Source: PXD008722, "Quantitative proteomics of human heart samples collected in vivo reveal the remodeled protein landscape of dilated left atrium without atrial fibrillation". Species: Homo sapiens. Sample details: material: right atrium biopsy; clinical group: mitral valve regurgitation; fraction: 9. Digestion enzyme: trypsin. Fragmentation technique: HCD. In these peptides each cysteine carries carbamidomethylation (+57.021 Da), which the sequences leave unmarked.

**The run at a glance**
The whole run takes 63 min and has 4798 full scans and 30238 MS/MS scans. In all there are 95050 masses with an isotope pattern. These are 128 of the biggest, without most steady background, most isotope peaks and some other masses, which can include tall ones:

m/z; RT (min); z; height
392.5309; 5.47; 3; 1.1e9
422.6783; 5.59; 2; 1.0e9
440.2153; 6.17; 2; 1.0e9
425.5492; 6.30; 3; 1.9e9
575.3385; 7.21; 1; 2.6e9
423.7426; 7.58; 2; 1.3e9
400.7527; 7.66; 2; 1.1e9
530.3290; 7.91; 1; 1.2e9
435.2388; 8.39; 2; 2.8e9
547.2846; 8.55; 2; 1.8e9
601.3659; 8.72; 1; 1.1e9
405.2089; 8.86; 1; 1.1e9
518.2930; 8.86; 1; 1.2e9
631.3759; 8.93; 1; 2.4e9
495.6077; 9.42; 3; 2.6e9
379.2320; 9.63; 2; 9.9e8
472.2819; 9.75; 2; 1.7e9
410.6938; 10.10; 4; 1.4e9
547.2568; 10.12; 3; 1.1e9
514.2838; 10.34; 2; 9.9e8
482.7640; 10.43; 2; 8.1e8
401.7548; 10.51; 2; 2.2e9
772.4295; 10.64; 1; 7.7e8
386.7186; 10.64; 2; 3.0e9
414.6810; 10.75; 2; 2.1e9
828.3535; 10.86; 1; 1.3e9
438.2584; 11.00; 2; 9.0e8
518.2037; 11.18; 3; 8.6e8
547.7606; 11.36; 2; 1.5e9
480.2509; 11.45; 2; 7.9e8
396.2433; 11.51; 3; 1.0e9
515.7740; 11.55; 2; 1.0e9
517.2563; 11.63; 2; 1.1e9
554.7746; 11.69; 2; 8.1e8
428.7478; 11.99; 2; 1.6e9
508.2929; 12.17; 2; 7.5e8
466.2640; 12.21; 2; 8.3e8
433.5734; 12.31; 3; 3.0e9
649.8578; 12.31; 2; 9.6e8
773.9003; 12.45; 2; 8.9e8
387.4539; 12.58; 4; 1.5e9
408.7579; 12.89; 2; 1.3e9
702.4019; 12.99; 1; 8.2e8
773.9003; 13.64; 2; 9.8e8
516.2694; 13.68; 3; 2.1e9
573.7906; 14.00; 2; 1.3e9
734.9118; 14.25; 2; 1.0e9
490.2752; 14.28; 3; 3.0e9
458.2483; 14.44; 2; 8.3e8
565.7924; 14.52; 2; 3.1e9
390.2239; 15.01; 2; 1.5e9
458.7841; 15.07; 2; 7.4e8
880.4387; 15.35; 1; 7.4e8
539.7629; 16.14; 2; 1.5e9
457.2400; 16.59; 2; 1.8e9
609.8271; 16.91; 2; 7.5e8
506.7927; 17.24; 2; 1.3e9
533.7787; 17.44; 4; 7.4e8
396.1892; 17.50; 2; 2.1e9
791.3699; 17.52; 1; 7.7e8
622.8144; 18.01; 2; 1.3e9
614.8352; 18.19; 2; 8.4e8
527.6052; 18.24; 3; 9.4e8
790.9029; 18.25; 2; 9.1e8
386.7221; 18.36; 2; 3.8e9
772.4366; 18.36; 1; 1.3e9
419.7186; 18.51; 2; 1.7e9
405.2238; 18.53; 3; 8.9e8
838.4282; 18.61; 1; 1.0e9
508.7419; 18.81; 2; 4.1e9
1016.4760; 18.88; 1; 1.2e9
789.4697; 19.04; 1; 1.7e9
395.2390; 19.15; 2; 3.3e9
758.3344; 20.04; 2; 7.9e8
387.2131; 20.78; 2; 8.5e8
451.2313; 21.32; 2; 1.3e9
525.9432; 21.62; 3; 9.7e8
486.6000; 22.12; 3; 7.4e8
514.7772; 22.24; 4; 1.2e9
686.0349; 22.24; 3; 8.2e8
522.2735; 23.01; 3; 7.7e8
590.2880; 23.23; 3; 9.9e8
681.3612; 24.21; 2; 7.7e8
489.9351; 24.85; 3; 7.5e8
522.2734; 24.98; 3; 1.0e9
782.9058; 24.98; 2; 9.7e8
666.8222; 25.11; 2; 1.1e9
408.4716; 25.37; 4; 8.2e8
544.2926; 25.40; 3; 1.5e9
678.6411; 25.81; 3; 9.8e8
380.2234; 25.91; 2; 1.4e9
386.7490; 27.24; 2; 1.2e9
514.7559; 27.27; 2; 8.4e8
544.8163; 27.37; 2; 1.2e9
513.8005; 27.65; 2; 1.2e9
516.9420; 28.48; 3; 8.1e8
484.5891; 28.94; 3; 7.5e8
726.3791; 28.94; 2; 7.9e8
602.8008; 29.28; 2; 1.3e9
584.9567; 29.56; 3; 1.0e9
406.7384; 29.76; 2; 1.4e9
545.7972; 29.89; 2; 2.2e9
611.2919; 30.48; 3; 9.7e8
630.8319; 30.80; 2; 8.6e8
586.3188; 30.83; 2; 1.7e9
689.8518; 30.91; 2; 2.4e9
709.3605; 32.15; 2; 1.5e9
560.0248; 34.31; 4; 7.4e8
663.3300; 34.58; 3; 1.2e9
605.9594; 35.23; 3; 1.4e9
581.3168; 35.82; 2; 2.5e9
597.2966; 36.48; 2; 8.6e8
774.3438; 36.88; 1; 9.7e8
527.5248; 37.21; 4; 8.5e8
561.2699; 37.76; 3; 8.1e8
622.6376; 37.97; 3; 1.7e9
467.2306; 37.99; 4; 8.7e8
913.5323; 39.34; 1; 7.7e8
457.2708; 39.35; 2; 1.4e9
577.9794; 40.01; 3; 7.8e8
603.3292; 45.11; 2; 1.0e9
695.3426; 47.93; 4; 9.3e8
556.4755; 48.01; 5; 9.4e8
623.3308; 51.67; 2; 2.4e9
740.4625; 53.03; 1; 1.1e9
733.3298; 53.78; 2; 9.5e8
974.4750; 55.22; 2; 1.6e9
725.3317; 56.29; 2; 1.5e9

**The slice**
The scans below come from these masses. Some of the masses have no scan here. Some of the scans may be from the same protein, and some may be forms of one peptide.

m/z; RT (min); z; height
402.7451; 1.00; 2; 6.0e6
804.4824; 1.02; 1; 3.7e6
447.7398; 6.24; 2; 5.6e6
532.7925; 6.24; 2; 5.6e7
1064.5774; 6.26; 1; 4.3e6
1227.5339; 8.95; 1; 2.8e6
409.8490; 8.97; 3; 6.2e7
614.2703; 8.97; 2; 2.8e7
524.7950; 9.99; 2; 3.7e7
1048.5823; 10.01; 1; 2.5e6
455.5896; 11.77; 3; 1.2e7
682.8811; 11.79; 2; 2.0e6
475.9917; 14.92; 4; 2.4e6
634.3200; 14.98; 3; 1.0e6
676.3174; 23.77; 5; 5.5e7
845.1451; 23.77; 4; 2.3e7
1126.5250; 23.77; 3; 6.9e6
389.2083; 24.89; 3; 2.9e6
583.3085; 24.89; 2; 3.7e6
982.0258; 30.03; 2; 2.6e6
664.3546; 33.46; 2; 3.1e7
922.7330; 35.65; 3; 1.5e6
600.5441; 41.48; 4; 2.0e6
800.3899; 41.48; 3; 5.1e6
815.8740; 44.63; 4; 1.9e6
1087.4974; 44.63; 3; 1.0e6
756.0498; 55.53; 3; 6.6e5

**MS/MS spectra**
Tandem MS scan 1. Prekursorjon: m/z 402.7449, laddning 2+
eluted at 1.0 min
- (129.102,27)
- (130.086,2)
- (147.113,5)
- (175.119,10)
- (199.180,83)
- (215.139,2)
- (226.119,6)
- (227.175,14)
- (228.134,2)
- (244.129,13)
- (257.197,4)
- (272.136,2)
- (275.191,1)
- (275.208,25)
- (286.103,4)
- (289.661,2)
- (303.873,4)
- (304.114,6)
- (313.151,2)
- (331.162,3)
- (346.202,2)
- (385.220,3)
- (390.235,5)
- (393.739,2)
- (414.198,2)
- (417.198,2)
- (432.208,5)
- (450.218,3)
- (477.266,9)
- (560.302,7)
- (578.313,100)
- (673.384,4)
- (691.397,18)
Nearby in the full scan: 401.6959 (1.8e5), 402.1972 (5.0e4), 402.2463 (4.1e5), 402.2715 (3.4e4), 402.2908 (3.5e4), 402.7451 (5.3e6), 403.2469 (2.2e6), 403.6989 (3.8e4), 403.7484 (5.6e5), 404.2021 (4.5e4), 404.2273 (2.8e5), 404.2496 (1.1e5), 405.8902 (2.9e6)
Suggested sequence: LITSDKK - almost certain, 99%
Fragment assignments: 129.10 -> y1-18, 130.09 -> y1-17, 147.11 -> y1, 199.18 -> a2, 215.14 -> IT internal, 227.18 -> b2, 244.13 -> DK internal, 257.20 -> y2-18, 275.21 -> y2, 286.10 -> TSD-18 internal, 289.66 -> y5^2+, 304.11 -> TSD internal, 313.15 -> SDK-18 internal, 331.16 -> SDK internal, 346.20 -> y6^2+, 390.24 -> y3, 393.74 -> precursor-18^2+, 417.20 -> ITSD internal, 432.21 -> TSDK internal, 477.27 -> y4, 560.30 -> y5-18, 578.31 -> y5, 673.38 -> y6-18, 691.40 -> y6

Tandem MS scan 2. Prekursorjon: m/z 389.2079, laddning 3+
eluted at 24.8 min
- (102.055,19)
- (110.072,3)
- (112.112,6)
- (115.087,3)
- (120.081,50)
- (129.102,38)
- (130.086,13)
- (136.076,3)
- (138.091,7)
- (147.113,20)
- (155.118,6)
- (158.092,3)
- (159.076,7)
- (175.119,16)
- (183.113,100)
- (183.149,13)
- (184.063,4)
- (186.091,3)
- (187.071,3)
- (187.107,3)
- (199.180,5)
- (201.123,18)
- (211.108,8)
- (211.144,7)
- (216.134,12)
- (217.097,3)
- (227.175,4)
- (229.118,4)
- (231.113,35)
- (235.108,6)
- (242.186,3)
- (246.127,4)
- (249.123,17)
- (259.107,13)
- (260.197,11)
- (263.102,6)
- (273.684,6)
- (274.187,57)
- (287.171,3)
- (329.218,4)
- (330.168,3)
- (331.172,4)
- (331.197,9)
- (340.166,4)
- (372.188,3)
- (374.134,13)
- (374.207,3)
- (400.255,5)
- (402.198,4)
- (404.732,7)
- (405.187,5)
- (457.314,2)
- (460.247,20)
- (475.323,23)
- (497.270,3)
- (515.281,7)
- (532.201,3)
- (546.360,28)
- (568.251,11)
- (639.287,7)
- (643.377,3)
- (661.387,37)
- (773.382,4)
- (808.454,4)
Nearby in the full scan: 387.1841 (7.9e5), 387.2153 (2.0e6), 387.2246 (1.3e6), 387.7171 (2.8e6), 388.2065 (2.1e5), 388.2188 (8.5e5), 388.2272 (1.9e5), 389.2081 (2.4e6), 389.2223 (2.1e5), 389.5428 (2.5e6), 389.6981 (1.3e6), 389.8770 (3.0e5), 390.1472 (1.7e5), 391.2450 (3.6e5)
Suggested sequence: EVEFDASKIK - almost certain, 99%
Fragment assignments: 102.06 -> a1, 120.08 -> immonium F, 129.10 -> y1-18, 130.09 -> y1-17, 147.11 -> y1, 201.12 -> a2, 211.11 -> b2-18, 229.12 -> b2, 242.19 -> y2-18, 260.20 -> y2, 273.68 -> y5^2+, 287.17 -> ASK internal, 329.22 -> SKI internal, 330.17 -> a3, 331.20 -> y6^2+, 400.26 -> ASKI internal, 402.20 -> DASK internal, 404.73 -> y7^2+, 457.31 -> y4-18, 460.25 -> y8-18^2+, 475.32 -> y4, 546.36 -> y5, 643.38 -> y6-18, 661.39 -> y6, 808.45 -> y7

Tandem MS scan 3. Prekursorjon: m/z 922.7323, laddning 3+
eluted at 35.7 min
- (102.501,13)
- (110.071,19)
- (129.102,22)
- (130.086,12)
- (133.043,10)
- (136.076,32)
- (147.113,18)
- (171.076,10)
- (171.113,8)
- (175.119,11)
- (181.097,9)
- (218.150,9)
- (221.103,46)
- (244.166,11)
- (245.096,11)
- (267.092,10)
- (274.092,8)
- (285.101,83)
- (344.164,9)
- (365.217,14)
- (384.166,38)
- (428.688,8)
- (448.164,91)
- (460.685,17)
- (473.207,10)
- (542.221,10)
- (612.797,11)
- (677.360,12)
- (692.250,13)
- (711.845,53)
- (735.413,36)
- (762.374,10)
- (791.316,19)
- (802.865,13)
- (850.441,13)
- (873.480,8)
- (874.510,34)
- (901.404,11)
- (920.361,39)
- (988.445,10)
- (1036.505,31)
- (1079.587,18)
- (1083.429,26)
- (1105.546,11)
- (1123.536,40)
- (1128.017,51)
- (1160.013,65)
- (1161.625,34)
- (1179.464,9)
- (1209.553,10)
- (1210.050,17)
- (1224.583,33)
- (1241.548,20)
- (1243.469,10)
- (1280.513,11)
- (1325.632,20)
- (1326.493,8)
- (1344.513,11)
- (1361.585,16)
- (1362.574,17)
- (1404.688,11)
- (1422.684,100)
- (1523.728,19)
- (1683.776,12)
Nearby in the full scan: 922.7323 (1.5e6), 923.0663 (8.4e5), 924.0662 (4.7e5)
Suggested sequence: M[+15.9949]HYPM[+15.9949]VEYCTPTTSGEDVRDFAK - almost certain, 99%
Fragment assignments: 110.07 -> immonium H, 129.10 -> y1-18, 130.09 -> y1-17, 133.04 -> immonium C(cam), 136.08 -> immonium Y, 147.11 -> y1, 218.15 -> y2, 221.10 -> b2-64, 245.10 -> PM[+15.9949] internal, 267.09 -> b2-18, 285.10 -> b2, 344.16 -> PM[+15.9949]V internal, 365.22 -> y3, 384.17 -> b3-64, 448.16 -> b3, 460.69 -> b7^2+, 473.21 -> PM[+15.9949]VE internal, 542.22 -> b8^2+, 612.80 -> y11^2+, 692.25 -> b5, 711.85 -> y13^2+, 735.41 -> y6, 762.37 -> y14^2+, 791.32 -> b6, 850.44 -> y7, 901.40 -> precursor-64^3+, 920.36 -> b7, 988.45 -> y17^2+, 1036.51 -> y9, 1083.43 -> b8, 1123.54 -> y10, 1128.02 -> y20-64^2+, 1160.01 -> y20^2+, 1179.46 -> b9-64, 1209.55 -> y21-64^2+, 1210.05 -> y21-64^2+ isotope, 1224.58 -> y11, 1241.55 -> y21^2+, 1243.47 -> b9, 1280.51 -> b10-64, 1325.63 -> y12, 1326.49 -> b10-18, 1344.51 -> b10, 1404.69 -> y13-18, 1422.68 -> y13, 1523.73 -> y14, 1683.78 -> y15

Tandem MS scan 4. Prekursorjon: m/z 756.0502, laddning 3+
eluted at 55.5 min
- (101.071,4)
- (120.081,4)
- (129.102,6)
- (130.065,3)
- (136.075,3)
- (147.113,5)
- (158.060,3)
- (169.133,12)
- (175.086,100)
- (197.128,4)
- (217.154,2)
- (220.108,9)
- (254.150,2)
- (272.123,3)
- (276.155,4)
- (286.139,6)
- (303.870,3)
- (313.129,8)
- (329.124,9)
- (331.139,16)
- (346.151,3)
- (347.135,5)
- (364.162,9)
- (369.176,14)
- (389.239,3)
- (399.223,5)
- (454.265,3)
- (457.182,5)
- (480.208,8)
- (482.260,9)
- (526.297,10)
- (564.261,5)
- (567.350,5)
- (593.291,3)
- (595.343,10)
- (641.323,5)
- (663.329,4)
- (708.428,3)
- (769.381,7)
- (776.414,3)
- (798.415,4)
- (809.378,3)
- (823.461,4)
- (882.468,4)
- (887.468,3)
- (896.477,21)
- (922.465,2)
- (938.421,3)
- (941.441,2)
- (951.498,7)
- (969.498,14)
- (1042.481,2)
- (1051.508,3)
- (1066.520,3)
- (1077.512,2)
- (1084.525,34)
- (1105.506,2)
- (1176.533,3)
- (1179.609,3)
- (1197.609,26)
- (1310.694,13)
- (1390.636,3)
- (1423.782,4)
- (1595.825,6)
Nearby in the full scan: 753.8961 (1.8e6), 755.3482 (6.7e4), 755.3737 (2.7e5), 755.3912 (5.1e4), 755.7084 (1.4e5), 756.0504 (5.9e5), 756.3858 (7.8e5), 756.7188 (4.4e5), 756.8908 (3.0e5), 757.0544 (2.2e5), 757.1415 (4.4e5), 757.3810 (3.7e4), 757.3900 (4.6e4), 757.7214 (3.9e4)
Suggested sequence: GSW[+15.9949]QPVGDLLIDSLQDHLEK - more likely than not, 70%
Fragment assignments: 101.07 -> immonium Q, 129.10 -> y1-18, 147.11 -> y1, 169.13 -> PV-28 internal, 197.13 -> PV internal, 254.15 -> PVG internal, 272.12 -> VGD internal, 276.16 -> y2, 286.14 -> GDL internal, 329.12 -> b3-18, 331.14 -> W[+15.9949]Q internal, 347.14 -> b3, 369.18 -> PVGD internal, 389.24 -> y3, 399.22 -> GDLL internal, 457.18 -> b4-18, 482.26 -> PVGDL internal, 526.30 -> y4, 595.34 -> PVGDLL internal, 641.32 -> y5, 769.38 -> y6, 798.42 -> y14^2+, 882.47 -> y7, 887.47 -> y16-18^2+, 896.48 -> y16^2+, 969.50 -> y8, 1066.52 -> y9-18, 1084.53 -> y9, 1179.61 -> y10-18, 1197.61 -> y10, 1310.69 -> y11, 1423.78 -> y12, 1595.83 -> y14

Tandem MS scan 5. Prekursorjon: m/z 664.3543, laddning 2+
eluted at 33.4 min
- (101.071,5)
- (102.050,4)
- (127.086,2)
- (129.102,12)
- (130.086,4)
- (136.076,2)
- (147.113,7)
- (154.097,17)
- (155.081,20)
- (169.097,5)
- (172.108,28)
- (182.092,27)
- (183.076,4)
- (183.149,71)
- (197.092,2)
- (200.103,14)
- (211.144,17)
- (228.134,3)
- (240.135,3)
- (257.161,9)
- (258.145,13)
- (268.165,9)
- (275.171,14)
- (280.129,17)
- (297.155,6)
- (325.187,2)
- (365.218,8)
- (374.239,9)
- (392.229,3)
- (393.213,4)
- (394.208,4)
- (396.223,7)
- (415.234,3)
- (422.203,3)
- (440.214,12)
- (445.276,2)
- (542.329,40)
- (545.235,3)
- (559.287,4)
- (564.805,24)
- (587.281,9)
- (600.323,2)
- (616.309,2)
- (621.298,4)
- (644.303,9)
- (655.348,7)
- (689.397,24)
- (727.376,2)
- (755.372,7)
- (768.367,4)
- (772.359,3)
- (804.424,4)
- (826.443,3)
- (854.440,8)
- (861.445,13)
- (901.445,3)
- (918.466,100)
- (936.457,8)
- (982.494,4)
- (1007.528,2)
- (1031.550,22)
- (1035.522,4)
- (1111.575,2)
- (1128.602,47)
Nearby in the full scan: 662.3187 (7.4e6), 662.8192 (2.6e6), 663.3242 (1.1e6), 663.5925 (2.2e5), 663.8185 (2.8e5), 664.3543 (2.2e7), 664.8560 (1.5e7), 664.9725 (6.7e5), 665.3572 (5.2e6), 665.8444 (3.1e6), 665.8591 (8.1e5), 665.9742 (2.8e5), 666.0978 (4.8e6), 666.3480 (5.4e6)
Suggested sequence: QAPIGGDFPAVQK - almost certain, 99%
Fragment assignments: 101.07 -> a1, 129.10 -> y1-18, 130.09 -> y1-17, 147.11 -> y1, 169.10 -> AP internal, 172.11 -> a2, 182.09 -> b2-18, 183.08 -> b2-17, 183.15 -> PI-28 internal, 200.10 -> b2, 211.14 -> PI internal, 228.13 -> VQ internal, 257.16 -> y2-18, 258.15 -> y2-17, 268.17 -> PIG internal, 275.17 -> y2, 280.13 -> b3-17, 297.16 -> b3, 325.19 -> PIGG internal, 374.24 -> y3, 392.23 -> b4-18, 393.21 -> b4-17, 396.22 -> PAVQ internal, 415.23 -> FPAV internal, 440.21 -> PIGGD internal, 445.28 -> y4, 542.33 -> y5, 564.81 -> y11^2+, 587.28 -> PIGGDF internal, 600.32 -> y12^2+, 621.30 -> b7-18, 655.35 -> precursor-18^2+, 689.40 -> y6, 768.37 -> b8-18, 804.42 -> y7, 861.45 -> y8, 901.45 -> y9-17, 918.47 -> y9, 936.46 -> b10-18, 1031.55 -> y10, 1035.52 -> b11-18, 1111.58 -> y11-17, 1128.60 -> y11

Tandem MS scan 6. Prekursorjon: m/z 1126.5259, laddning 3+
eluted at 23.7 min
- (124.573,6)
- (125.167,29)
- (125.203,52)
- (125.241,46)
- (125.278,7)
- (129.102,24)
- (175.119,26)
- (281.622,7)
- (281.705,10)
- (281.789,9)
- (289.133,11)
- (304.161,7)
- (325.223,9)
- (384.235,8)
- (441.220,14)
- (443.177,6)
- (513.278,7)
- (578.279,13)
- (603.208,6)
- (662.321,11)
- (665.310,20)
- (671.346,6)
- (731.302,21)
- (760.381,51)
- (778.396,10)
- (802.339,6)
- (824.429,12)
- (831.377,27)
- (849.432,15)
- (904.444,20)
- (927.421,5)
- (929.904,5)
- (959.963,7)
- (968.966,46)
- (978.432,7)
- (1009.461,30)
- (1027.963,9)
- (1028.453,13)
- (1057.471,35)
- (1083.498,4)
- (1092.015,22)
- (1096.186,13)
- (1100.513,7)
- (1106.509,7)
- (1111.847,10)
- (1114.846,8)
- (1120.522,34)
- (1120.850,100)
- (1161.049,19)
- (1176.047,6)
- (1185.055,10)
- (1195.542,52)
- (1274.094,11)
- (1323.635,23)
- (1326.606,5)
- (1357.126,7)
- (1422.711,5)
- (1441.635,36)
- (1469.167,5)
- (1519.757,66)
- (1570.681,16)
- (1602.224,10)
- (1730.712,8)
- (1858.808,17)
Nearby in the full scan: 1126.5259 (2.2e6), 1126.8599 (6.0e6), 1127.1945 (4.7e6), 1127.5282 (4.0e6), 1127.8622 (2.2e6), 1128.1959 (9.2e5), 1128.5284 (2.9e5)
Suggested sequence: NLREGTCPEAPTDECKPVKWCALSHHER - almost certain, 99%
Fragment assignments: 175.12 -> y1, 289.13 -> CK internal, 304.16 -> y2, 325.22 -> KPV internal, 384.24 -> b3, 441.22 -> y3, 443.18 -> PTDE internal, 513.28 -> b4, 578.28 -> y4, 603.21 -> PTDEC internal, 662.32 -> y10^2+, 665.31 -> y5, 671.35 -> b6, 731.30 -> PTDECK internal, 760.38 -> y12^2+, 778.40 -> y6, 824.43 -> y13^2+, 831.38 -> b7, 849.43 -> y7, 904.44 -> y14^2+, 929.90 -> b16^2+, 959.96 -> y15-18^2+, 968.97 -> y15^2+, 978.43 -> b17^2+, 1009.46 -> y8, 1027.96 -> b18^2+, 1057.47 -> b9, 1083.50 -> b19-17^2+, 1092.02 -> b19^2+, 1120.52 -> precursor-18^3+, 1120.85 -> precursor-17^3+, 1161.05 -> y19^2+, 1176.05 -> b20-18^2+, 1185.06 -> b20^2+, 1195.54 -> y9, 1274.09 -> y21^2+, 1323.64 -> y10, 1326.61 -> b12, 1357.13 -> b23^2+, 1422.71 -> y11, 1441.64 -> b13, 1469.17 -> b25^2+, 1519.76 -> y12, 1570.68 -> b14, 1602.22 -> b27^2+, 1730.71 -> b15, 1858.81 -> b16

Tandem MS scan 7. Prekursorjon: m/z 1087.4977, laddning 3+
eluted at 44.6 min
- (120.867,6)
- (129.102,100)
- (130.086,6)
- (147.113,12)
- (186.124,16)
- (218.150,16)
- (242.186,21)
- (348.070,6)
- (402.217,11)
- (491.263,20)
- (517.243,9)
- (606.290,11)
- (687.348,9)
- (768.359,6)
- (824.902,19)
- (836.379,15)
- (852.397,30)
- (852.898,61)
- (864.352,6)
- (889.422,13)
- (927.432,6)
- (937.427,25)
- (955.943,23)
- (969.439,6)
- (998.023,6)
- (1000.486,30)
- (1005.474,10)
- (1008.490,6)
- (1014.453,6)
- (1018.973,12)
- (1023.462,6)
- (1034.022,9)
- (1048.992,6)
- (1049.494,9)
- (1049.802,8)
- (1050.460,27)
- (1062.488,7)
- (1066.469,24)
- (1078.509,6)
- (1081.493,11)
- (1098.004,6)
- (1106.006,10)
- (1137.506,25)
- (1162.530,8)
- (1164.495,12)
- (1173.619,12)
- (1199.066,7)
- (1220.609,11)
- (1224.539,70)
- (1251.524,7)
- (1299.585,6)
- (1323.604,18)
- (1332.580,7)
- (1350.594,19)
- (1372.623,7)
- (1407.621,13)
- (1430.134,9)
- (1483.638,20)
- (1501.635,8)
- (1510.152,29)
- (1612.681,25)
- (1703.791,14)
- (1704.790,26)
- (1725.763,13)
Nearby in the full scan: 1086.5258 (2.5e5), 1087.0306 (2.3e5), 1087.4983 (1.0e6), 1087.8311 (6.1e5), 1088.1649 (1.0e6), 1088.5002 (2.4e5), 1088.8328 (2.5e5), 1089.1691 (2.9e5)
Suggested sequence: LKCDEW[+31.9898]SVNSVGKIECVSAETTEDCIAK - highly likely, 90%
Fragment assignments: 129.10 -> y1-18, 130.09 -> y1-17, 147.11 -> y1, 186.12 -> GK internal, 218.15 -> y2, 242.19 -> b2, 402.22 -> b3, 491.26 -> y4, 517.24 -> b4, 606.29 -> y5, 768.36 -> b13^2+, 824.90 -> b14^2+, 836.38 -> y7, 864.35 -> b6, 889.42 -> b15^2+, 927.43 -> y16^2+, 937.43 -> y8, 955.94 -> y17^2+, 969.44 -> b16^2+, 1005.47 -> y18^2+, 1018.97 -> b17^2+, 1048.99 -> y19^2+, 1049.49 -> y19^2+ isotope, 1049.80 -> y27^3+, 1050.46 -> b8, 1062.49 -> b18^2+, 1066.47 -> y9, 1081.49 -> precursor-18^3+, 1098.00 -> b19^2+, 1106.01 -> y20^2+, 1137.51 -> y10, 1162.53 -> b20^2+, 1164.50 -> b9, 1199.07 -> y22^2+, 1224.54 -> y11, 1251.52 -> b10, 1299.59 -> y23-17^2+, 1323.60 -> y12, 1332.58 -> b11-18, 1350.59 -> b11, 1372.62 -> y24^2+, 1407.62 -> b12, 1430.13 -> y25^2+, 1483.64 -> y13, 1501.64 -> y26-17^2+, 1510.15 -> y26^2+, 1612.68 -> y14, 1725.76 -> y15

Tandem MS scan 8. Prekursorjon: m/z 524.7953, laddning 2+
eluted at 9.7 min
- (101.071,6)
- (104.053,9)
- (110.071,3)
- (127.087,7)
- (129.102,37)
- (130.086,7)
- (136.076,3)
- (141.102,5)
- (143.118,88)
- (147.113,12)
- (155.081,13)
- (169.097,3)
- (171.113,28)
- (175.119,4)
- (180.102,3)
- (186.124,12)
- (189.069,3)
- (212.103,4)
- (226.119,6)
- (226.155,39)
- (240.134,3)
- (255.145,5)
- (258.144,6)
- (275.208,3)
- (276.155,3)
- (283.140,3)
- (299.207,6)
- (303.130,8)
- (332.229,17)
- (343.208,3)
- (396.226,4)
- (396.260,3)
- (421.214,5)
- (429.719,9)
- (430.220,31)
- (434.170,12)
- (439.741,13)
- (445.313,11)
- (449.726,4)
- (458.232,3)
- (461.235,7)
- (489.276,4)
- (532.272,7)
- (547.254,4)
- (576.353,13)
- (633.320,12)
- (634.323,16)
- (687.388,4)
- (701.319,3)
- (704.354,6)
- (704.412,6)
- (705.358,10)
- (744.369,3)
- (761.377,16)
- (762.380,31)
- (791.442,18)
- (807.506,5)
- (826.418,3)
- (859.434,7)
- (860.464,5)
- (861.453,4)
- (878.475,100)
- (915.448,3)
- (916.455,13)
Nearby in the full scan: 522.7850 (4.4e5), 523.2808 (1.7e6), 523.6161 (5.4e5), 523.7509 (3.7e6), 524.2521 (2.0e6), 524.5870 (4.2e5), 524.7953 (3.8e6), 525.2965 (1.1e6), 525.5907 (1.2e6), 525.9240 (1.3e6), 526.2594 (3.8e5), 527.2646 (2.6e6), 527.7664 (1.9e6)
Suggested sequence: AVSSQMIGKK - almost certain, 99%
Fragment assignments: 101.07 -> immonium Q, 104.05 -> immonium M, 129.10 -> y1-18, 130.09 -> y1-17, 143.12 -> a2, 147.11 -> y1, 171.11 -> b2, 186.12 -> GK internal, 240.13 -> b3-18, 258.14 -> b3, 275.21 -> y2, 299.21 -> IGK internal, 303.13 -> SSQ internal, 332.23 -> y3, 396.23 -> y7^2+, 434.17 -> SSQM internal, 439.74 -> y8^2+, 445.31 -> y4, 489.28 -> y9^2+, 576.35 -> y5, 687.39 -> y6-17, 704.41 -> y6, 791.44 -> y7, 860.46 -> y8-18, 861.45 -> y8-17, 878.48 -> y8

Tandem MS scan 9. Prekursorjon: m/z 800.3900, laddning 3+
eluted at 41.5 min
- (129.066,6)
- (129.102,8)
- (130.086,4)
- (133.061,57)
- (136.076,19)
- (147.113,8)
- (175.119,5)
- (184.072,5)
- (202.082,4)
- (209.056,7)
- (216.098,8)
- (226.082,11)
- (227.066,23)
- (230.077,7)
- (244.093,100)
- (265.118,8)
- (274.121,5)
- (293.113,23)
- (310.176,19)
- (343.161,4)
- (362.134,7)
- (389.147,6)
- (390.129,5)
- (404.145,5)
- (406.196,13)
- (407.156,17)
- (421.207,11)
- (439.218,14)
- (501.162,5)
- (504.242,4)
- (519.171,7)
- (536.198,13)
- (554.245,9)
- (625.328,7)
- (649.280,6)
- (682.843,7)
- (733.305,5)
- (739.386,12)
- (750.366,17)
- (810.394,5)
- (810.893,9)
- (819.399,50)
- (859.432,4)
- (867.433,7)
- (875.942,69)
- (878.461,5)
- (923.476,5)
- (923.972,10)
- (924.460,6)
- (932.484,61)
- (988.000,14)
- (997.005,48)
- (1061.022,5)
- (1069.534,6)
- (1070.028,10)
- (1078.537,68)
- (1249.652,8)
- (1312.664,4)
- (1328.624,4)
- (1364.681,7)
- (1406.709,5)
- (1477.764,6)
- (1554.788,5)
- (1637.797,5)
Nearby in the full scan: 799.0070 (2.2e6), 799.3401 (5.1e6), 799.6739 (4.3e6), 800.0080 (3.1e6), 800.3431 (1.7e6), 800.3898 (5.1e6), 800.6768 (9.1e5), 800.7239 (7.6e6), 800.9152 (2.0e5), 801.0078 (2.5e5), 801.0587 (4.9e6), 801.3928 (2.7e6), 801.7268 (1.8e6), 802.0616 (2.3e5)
Suggested sequence: DQYELLCLDNTRKPVDEYK - almost certain, 99%
Fragment assignments: 129.10 -> y1-18, 130.09 -> y1-17, 136.08 -> immonium Y, 147.11 -> y1, 202.08 -> DN-28 internal, 216.10 -> a2, 226.08 -> b2-18, 227.07 -> b2-17, 230.08 -> DN internal, 244.09 -> b2, 265.12 -> YE-28 internal, 274.12 -> LC internal, 293.11 -> YE internal, 310.18 -> y2, 343.16 -> LDN internal, 389.15 -> b3-18, 390.13 -> b3-17, 406.20 -> YEL internal, 407.16 -> b3, 421.21 -> y3-18, 439.22 -> y3, 519.17 -> b4-17, 536.20 -> b4, 554.25 -> y4, 625.33 -> y10^2+, 649.28 -> b5, 682.84 -> y11^2+, 739.39 -> y12^2+, 750.37 -> y6, 810.39 -> y13-18^2+, 810.89 -> y13-17^2+, 819.40 -> y13^2+, 867.43 -> y14-17^2+, 875.94 -> y14^2+, 878.46 -> y7, 923.97 -> y15-17^2+, 932.48 -> y15^2+, 988.00 -> y16-18^2+, 997.01 -> y16^2+, 1069.53 -> y17-18^2+, 1070.03 -> y17-17^2+, 1078.54 -> y17^2+, 1249.65 -> y10, 1364.68 -> y11, 1477.76 -> y12, 1637.80 -> y13

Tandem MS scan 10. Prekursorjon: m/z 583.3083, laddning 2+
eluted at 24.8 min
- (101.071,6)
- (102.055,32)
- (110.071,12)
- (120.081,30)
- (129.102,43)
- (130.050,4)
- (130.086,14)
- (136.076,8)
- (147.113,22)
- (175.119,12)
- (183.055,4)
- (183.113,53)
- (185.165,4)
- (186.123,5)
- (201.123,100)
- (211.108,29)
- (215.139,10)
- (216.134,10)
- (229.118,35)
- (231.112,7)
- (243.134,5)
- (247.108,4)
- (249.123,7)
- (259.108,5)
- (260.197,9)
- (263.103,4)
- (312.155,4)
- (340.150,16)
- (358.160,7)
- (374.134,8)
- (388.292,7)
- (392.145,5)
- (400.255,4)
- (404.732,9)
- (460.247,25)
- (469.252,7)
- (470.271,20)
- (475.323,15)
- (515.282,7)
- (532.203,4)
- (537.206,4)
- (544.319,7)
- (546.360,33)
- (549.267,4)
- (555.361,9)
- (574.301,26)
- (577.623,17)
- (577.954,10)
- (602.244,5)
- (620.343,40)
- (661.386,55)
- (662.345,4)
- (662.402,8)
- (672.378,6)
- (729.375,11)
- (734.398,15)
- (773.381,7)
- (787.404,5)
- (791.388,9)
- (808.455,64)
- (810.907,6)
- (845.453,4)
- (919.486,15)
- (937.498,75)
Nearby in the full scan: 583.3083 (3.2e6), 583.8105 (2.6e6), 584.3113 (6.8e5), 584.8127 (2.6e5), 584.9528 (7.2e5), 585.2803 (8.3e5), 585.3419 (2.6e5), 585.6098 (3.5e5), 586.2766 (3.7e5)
Same neutral mass as scan 2, at another charge and at about the same time. The peaks in common include scan 2's b2, y1, y2, y4, y5, y6, y7 and y7^2+.
Suggested sequence: EVEFDASKIK - almost certain, 99%
Fragment assignments: 102.06 -> a1, 120.08 -> immonium F, 129.10 -> y1-18, 130.09 -> y1-17, 147.11 -> y1, 201.12 -> a2, 211.11 -> b2-18, 216.13 -> SK internal, 229.12 -> b2, 260.20 -> y2, 263.10 -> FD internal, 340.15 -> b3-18, 358.16 -> b3, 374.13 -> EFD-18 internal, 388.29 -> y3, 392.15 -> EFD internal, 400.26 -> ASKI internal, 404.73 -> y7^2+, 460.25 -> y8-18^2+, 469.25 -> y8^2+, 475.32 -> y4, 546.36 -> y5, 574.30 -> precursor-18^2+, 602.24 -> b5-18, 661.39 -> y6, 808.46 -> y7, 919.49 -> y8-18, 937.50 -> y8

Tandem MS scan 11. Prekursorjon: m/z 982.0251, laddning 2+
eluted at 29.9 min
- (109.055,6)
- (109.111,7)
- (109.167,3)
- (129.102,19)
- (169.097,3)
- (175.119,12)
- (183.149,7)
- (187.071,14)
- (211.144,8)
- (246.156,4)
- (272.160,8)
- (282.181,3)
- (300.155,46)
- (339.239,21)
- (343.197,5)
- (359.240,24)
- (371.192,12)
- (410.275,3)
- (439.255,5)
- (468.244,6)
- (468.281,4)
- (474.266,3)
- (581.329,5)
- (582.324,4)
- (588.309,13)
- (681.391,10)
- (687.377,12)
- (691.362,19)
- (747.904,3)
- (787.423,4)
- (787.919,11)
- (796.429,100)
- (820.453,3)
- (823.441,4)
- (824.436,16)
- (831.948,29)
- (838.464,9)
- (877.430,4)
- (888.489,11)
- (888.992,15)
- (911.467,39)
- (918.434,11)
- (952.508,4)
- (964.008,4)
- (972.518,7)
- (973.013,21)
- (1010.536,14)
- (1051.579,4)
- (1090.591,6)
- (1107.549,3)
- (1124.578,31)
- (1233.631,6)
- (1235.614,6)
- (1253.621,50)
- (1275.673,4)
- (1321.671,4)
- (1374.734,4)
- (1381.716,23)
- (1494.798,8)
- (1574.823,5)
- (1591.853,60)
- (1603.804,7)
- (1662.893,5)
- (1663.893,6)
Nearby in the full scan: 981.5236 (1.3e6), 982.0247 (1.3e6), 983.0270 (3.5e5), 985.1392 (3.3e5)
Suggested sequence: GEIAPLKENVSHVNDLAR picked at isotope +1 - almost certain, 99%
Fragment assignments: 169.10 -> AP internal, 175.12 -> y1, 183.15 -> PL-28 internal, 187.07 -> b2, 211.14 -> PL internal, 246.16 -> y2, 272.16 -> a3, 282.18 -> IAP internal, 300.16 -> b3, 339.24 -> PLK internal, 343.20 -> a4, 359.24 -> y3, 371.19 -> b4, 410.28 -> APLK internal, 468.24 -> b5, 468.28 -> PLKE internal, 474.27 -> y4, 581.33 -> b6, 582.32 -> PLKEN internal, 588.31 -> y5, 681.39 -> PLKENV internal, 687.38 -> y6, 691.36 -> y12^2+, 747.90 -> y13^2+, 787.42 -> y14-18^2+, 787.92 -> y14-17^2+, 796.43 -> y14^2+, 820.45 -> b8-18, 823.44 -> y15-17^2+, 824.44 -> y7, 831.95 -> y15^2+, 838.46 -> b8, 888.49 -> y16^2+, 888.99 -> y16^2+ isotope, 911.47 -> y8, 952.51 -> b9, 972.52 -> precursor-18^2+, 973.01 -> precursor-17^2+, 1010.54 -> y9, 1051.58 -> b10, 1107.55 -> y10-17, 1124.58 -> y10, 1235.61 -> y11-18, 1253.62 -> y11, 1275.67 -> b12, 1374.73 -> b13, 1381.72 -> y12, 1494.80 -> y13, 1574.82 -> y14-17, 1591.85 -> y14, 1603.80 -> b15, 1662.89 -> y15, 1663.89 -> y15 isotope

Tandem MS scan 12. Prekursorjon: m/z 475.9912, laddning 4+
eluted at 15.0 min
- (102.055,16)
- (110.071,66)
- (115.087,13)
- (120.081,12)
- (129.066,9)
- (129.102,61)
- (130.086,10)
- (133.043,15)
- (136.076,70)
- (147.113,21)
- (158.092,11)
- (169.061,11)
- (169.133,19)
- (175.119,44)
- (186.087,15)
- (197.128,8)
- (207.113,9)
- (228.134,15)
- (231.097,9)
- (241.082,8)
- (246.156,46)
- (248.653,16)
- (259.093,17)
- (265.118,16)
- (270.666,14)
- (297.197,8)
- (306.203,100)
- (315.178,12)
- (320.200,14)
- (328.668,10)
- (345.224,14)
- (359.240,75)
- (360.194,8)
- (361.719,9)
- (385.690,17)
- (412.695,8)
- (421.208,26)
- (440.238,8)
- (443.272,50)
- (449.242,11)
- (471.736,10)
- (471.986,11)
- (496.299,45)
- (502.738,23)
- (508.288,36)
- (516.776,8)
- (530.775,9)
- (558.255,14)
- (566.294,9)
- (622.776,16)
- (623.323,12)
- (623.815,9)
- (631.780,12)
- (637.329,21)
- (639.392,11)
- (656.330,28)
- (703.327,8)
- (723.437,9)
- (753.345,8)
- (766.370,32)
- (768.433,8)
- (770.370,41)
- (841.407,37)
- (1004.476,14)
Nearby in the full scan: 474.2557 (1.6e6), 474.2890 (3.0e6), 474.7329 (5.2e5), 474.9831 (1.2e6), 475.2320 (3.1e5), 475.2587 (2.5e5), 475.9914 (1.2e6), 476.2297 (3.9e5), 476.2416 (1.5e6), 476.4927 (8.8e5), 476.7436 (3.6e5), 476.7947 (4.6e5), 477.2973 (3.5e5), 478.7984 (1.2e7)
Suggested sequence: GTRKPVEEYANCHLAR - almost certain, 99%
Fragment assignments: 102.06 -> immonium E, 110.07 -> immonium H, 133.04 -> immonium C(cam), 136.08 -> immonium Y, 158.09 -> b3^2+, 169.13 -> PV-28 internal, 175.12 -> y1, 186.09 -> AN internal, 197.13 -> PV internal, 231.10 -> EE-28 internal, 241.08 -> EE-18 internal, 246.16 -> y2, 248.65 -> y4^2+, 259.09 -> EE internal, 270.67 -> b5^2+, 315.18 -> b3, 320.20 -> b6^2+, 328.67 -> y5^2+, 359.24 -> y3, 385.69 -> y6^2+, 412.70 -> y7-17^2+, 421.21 -> y7^2+, 440.24 -> b8-18^2+, 443.27 -> b4, 449.24 -> b8^2+, 471.74 -> precursor-17^4+, 471.99 -> precursor-17^4+ isotope, 496.30 -> y4, 502.74 -> y8^2+, 530.78 -> b9^2+, 558.26 -> y9-18^2+, 566.29 -> b10^2+, 622.78 -> y10-18^2+, 631.78 -> y10^2+, 639.39 -> b6, 656.33 -> y5, 703.33 -> b12^2+, 753.35 -> y6-17, 768.43 -> b7, 770.37 -> y6, 841.41 -> y7, 1004.48 -> y8

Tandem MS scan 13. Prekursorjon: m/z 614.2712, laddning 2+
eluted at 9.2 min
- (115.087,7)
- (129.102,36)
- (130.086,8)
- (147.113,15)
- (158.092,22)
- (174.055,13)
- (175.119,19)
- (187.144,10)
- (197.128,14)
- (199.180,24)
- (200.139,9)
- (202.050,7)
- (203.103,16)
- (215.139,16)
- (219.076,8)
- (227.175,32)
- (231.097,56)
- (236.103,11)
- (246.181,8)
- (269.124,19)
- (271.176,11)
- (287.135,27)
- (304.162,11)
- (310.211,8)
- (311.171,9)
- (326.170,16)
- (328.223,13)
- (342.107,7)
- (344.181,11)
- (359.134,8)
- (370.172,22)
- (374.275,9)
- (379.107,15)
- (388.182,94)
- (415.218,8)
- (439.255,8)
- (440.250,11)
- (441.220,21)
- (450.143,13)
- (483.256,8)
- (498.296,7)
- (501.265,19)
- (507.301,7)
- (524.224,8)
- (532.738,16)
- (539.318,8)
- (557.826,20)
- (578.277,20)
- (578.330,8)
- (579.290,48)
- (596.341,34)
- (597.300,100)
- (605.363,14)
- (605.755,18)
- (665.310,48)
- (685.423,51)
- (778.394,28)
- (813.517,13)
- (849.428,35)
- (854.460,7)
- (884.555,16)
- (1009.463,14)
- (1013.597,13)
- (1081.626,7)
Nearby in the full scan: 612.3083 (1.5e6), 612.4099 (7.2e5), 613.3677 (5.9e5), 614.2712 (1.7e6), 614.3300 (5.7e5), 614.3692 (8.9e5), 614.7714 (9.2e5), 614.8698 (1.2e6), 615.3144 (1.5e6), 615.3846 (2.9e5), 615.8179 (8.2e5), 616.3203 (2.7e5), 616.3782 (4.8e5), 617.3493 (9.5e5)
Compared with scan 6, the neutral mass is about 2150.03 Da lighter. Shared peaks include that scan's y1, y2, y3, y4, y5, y6, y7 and y8.
Suggested sequence: W[+31.9898]CALSHHER - highly likely, 90%
Fragment assignments: 158.09 -> y1-17, 175.12 -> y1, 287.14 -> y2-17, 304.16 -> y2, 379.11 -> b2, 441.22 -> y3, 450.14 -> b3, 578.28 -> y4, 605.76 -> precursor-17^2+, 665.31 -> y5, 778.39 -> y6, 849.43 -> y7, 1009.46 -> y8

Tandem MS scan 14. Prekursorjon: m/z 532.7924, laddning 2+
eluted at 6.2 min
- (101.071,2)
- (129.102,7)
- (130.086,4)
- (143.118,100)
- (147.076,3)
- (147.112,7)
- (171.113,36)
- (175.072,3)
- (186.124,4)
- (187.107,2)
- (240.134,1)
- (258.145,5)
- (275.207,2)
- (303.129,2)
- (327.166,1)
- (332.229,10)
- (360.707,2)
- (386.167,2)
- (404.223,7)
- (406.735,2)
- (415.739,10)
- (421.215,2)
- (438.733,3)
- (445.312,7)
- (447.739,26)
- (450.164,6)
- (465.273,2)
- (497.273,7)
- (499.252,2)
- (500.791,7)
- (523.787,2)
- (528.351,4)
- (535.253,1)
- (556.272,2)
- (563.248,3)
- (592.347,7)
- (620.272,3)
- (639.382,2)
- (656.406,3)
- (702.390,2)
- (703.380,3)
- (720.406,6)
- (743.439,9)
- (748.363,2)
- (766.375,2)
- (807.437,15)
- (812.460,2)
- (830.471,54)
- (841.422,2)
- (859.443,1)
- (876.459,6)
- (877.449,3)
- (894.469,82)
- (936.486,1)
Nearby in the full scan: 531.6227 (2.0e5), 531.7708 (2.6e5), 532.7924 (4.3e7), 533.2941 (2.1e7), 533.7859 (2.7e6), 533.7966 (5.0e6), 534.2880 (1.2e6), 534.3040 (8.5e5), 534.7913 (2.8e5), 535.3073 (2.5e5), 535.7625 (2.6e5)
Against scan 8, the neutral mass is about 15.99 Da heavier. Shared peaks include scan 8's b2, b3, y1, y2, y3 and y4. Shifted by that mass, divided by the ion's charge: scan 8's y5 to 592.35, y6 to 720.41, y7 to 807.44, y7^2+ to 404.22, y8 to 894.47.
Suggested sequence: AVSSQM[+15.9949]IGKK - almost certain, 99%
Fragment assignments: 101.07 -> immonium Q, 129.10 -> y1-18, 130.09 -> y1-17, 143.12 -> a2, 147.08 -> SS-28 internal, 147.11 -> y1, 171.11 -> b2, 175.07 -> SS internal, 186.12 -> GK internal, 187.11 -> VS internal, 240.13 -> b3-18, 258.15 -> b3, 275.21 -> y2, 303.13 -> SSQ internal, 327.17 -> b4-18, 332.23 -> y3, 360.71 -> y6^2+, 404.22 -> y7^2+, 415.74 -> y8-64^2+, 438.73 -> y8-18^2+, 445.31 -> y4, 447.74 -> y8^2+, 450.16 -> SSQM[+15.9949] internal, 465.27 -> y9-64^2+, 497.27 -> y9^2+, 500.79 -> precursor-64^2+, 523.79 -> precursor-18^2+, 528.35 -> y5-64, 556.27 -> b6-64, 592.35 -> y5, 620.27 -> b6, 656.41 -> y6-64, 703.38 -> y6-17, 720.41 -> y6, 743.44 -> y7-64, 807.44 -> y7, 830.47 -> y8-64, 876.46 -> y8-18, 877.45 -> y8-17, 894.47 -> y8

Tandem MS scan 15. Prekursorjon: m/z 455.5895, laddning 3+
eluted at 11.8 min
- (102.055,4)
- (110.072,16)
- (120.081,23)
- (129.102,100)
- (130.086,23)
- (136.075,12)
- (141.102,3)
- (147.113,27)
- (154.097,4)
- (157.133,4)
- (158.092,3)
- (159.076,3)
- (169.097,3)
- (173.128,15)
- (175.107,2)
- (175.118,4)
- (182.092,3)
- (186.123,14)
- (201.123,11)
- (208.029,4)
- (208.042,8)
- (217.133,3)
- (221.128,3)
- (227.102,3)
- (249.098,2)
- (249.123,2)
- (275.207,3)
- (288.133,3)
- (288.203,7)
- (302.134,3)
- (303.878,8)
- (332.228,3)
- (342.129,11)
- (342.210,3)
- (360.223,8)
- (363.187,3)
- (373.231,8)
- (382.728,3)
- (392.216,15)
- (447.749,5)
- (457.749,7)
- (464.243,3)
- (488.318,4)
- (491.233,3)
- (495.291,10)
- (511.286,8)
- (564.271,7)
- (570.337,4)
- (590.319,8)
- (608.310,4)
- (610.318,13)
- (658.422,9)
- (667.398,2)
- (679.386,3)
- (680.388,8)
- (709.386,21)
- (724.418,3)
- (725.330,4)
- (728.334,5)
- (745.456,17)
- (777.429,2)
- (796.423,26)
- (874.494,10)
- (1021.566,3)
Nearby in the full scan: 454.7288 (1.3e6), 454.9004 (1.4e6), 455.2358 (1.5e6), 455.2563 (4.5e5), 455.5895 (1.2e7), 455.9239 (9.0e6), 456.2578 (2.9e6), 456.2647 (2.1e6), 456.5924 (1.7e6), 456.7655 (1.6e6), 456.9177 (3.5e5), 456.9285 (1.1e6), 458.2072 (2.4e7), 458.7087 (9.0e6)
Suggested sequence: GKGTFESGLKGGVK - almost certain, 99%
Fragment assignments: 102.06 -> immonium E, 120.08 -> immonium F, 129.10 -> y1-18, 130.09 -> y1-17, 147.11 -> y1, 169.10 -> b2-17, 186.12 -> b2, 342.21 -> y4-18, 360.22 -> y4, 373.23 -> y8^2+, 488.32 -> y5, 511.29 -> y10^2+, 590.32 -> y12^2+, 658.42 -> y7, 745.46 -> y8, 874.49 -> y9, 1021.57 -> y10

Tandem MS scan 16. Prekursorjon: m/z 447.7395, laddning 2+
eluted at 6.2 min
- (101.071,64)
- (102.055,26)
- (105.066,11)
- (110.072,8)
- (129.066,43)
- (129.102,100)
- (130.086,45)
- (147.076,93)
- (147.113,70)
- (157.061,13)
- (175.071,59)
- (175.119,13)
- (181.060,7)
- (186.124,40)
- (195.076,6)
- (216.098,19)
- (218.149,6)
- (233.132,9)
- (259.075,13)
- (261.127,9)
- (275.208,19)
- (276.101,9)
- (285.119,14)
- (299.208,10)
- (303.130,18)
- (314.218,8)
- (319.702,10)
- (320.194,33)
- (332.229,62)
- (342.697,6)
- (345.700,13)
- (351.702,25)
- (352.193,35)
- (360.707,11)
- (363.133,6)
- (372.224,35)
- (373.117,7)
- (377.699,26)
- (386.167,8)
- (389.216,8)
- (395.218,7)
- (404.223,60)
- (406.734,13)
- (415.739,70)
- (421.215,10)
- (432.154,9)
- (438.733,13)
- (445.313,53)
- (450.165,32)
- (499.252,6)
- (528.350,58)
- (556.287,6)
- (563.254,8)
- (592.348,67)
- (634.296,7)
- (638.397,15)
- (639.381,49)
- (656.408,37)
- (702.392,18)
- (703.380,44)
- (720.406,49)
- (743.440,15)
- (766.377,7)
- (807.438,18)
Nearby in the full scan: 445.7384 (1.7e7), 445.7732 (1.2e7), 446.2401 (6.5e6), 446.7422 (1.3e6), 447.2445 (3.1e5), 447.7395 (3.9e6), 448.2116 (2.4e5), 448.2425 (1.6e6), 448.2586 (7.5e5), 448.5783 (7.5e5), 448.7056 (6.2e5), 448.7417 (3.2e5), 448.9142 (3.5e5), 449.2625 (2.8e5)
Against scan 14, the neutral mass is about 170.11 Da lighter. The two peak together, so the shorter may have broken off the longer in the ion source. Shared peaks include that scan's y2, y3, y4, y5, y6, y6^2+, y7 and y7^2+. Shifted by that mass: scan 14's b6 to 450.17 (b4 here).
Suggested sequence: SSQM[+15.9949]IGKK - almost certain, 99%
Fragment assignments: 101.07 -> immonium Q, 129.10 -> y1-18, 130.09 -> y1-17, 147.08 -> a2, 147.11 -> y1, 157.06 -> b2-18, 175.07 -> b2, 186.12 -> GK internal, 216.10 -> SQ internal, 233.13 -> M[+15.9949]I-28 internal, 261.13 -> M[+15.9949]I internal, 275.21 -> y2, 276.10 -> QM[+15.9949] internal, 285.12 -> b3-18, 299.21 -> IGK internal, 303.13 -> b3, 314.22 -> y3-18, 332.23 -> y3, 352.19 -> y6-17^2+, 360.71 -> y6^2+, 363.13 -> SQM[+15.9949] internal, 372.22 -> y7-64^2+, 386.17 -> b4-64, 395.22 -> y7-18^2+, 404.22 -> y7^2+, 415.74 -> precursor-64^2+, 432.15 -> b4-18, 438.73 -> precursor-18^2+, 445.31 -> y4, 450.17 -> b4, 499.25 -> b5-64, 528.35 -> y5-64, 563.25 -> b5, 592.35 -> y5, 656.41 -> y6-64, 703.38 -> y6-17, 720.41 -> y6, 743.44 -> y7-64, 807.44 -> y7

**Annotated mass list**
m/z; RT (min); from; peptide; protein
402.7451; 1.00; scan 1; LITSDKK; SUCLA2
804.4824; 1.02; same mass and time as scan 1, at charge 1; LITSDKK; SUCLA2
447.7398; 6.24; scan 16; SSQM[+15.9949]IGKK; SUCLA2
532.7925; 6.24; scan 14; AVSSQM[+15.9949]IGKK; SUCLA2
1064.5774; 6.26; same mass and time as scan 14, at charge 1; AVSSQM[+15.9949]IGKK; SUCLA2
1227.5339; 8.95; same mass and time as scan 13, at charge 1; W[+31.9898]CALSHHER; TF
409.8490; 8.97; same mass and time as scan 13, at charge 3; W[+31.9898]CALSHHER; TF
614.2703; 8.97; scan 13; W[+31.9898]CALSHHER; TF
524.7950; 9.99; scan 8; AVSSQMIGKK; SUCLA2
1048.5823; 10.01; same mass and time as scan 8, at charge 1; AVSSQMIGKK; SUCLA2
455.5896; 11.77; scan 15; GKGTFESGLKGGVK; SUCLA2
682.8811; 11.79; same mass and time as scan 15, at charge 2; GKGTFESGLKGGVK; SUCLA2
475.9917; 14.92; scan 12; GTRKPVEEYANCHLAR; TF
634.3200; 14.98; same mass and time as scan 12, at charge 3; GTRKPVEEYANCHLAR; TF
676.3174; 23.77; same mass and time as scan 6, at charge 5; NLREGTCPEAPTDECKPVKWCALSHHER; TF
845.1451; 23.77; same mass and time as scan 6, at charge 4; NLREGTCPEAPTDECKPVKWCALSHHER; TF
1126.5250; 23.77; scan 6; NLREGTCPEAPTDECKPVKWCALSHHER; TF
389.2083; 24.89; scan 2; EVEFDASKIK; MYL3
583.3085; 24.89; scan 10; EVEFDASKIK; MYL3
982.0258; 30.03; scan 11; GEIAPLKENVSHVNDLAR picked at isotope +1; DMD
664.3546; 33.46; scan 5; QAPIGGDFPAVQK; DMD
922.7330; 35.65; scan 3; M[+15.9949]HYPM[+15.9949]VEYCTPTTSGEDVRDFAK; DMD
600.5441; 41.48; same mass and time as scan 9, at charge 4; DQYELLCLDNTRKPVDEYK; TF
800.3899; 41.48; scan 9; DQYELLCLDNTRKPVDEYK; TF
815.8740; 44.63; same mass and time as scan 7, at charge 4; LKCDEW[+31.9898]SVNSVGKIECVSAETTEDCIAK; TF
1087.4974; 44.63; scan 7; LKCDEW[+31.9898]SVNSVGKIECVSAETTEDCIAK; TF
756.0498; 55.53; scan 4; GSW[+15.9949]QPVGDLLIDSLQDHLEK (uncertain); DMD, if the peptide is right

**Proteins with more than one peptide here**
- Scans 1, 8, 14, 15 and 16: 4 peptides of Succinate--CoA ligase [ADP-forming] subunit beta, mitochondrial (SUCLA2, Q9P2R7). These scans cover residues 107-120, 130-139 and 363-369 of its 463 residues.
- Scans 3, 5 and 11: 3 peptides of Dystrophin (DMD, P11532). These scans cover residues 2831-2843, 2983-3000 and 3352-3374 of its 3685 residues. Scan 4 may belong here too.
- Scans 6, 7, 9, 12 and 13: 5 peptides of Serotransferrin (TF, P02787). These scans cover residues 240-258, 344-399 and 585-600 of its 698 residues.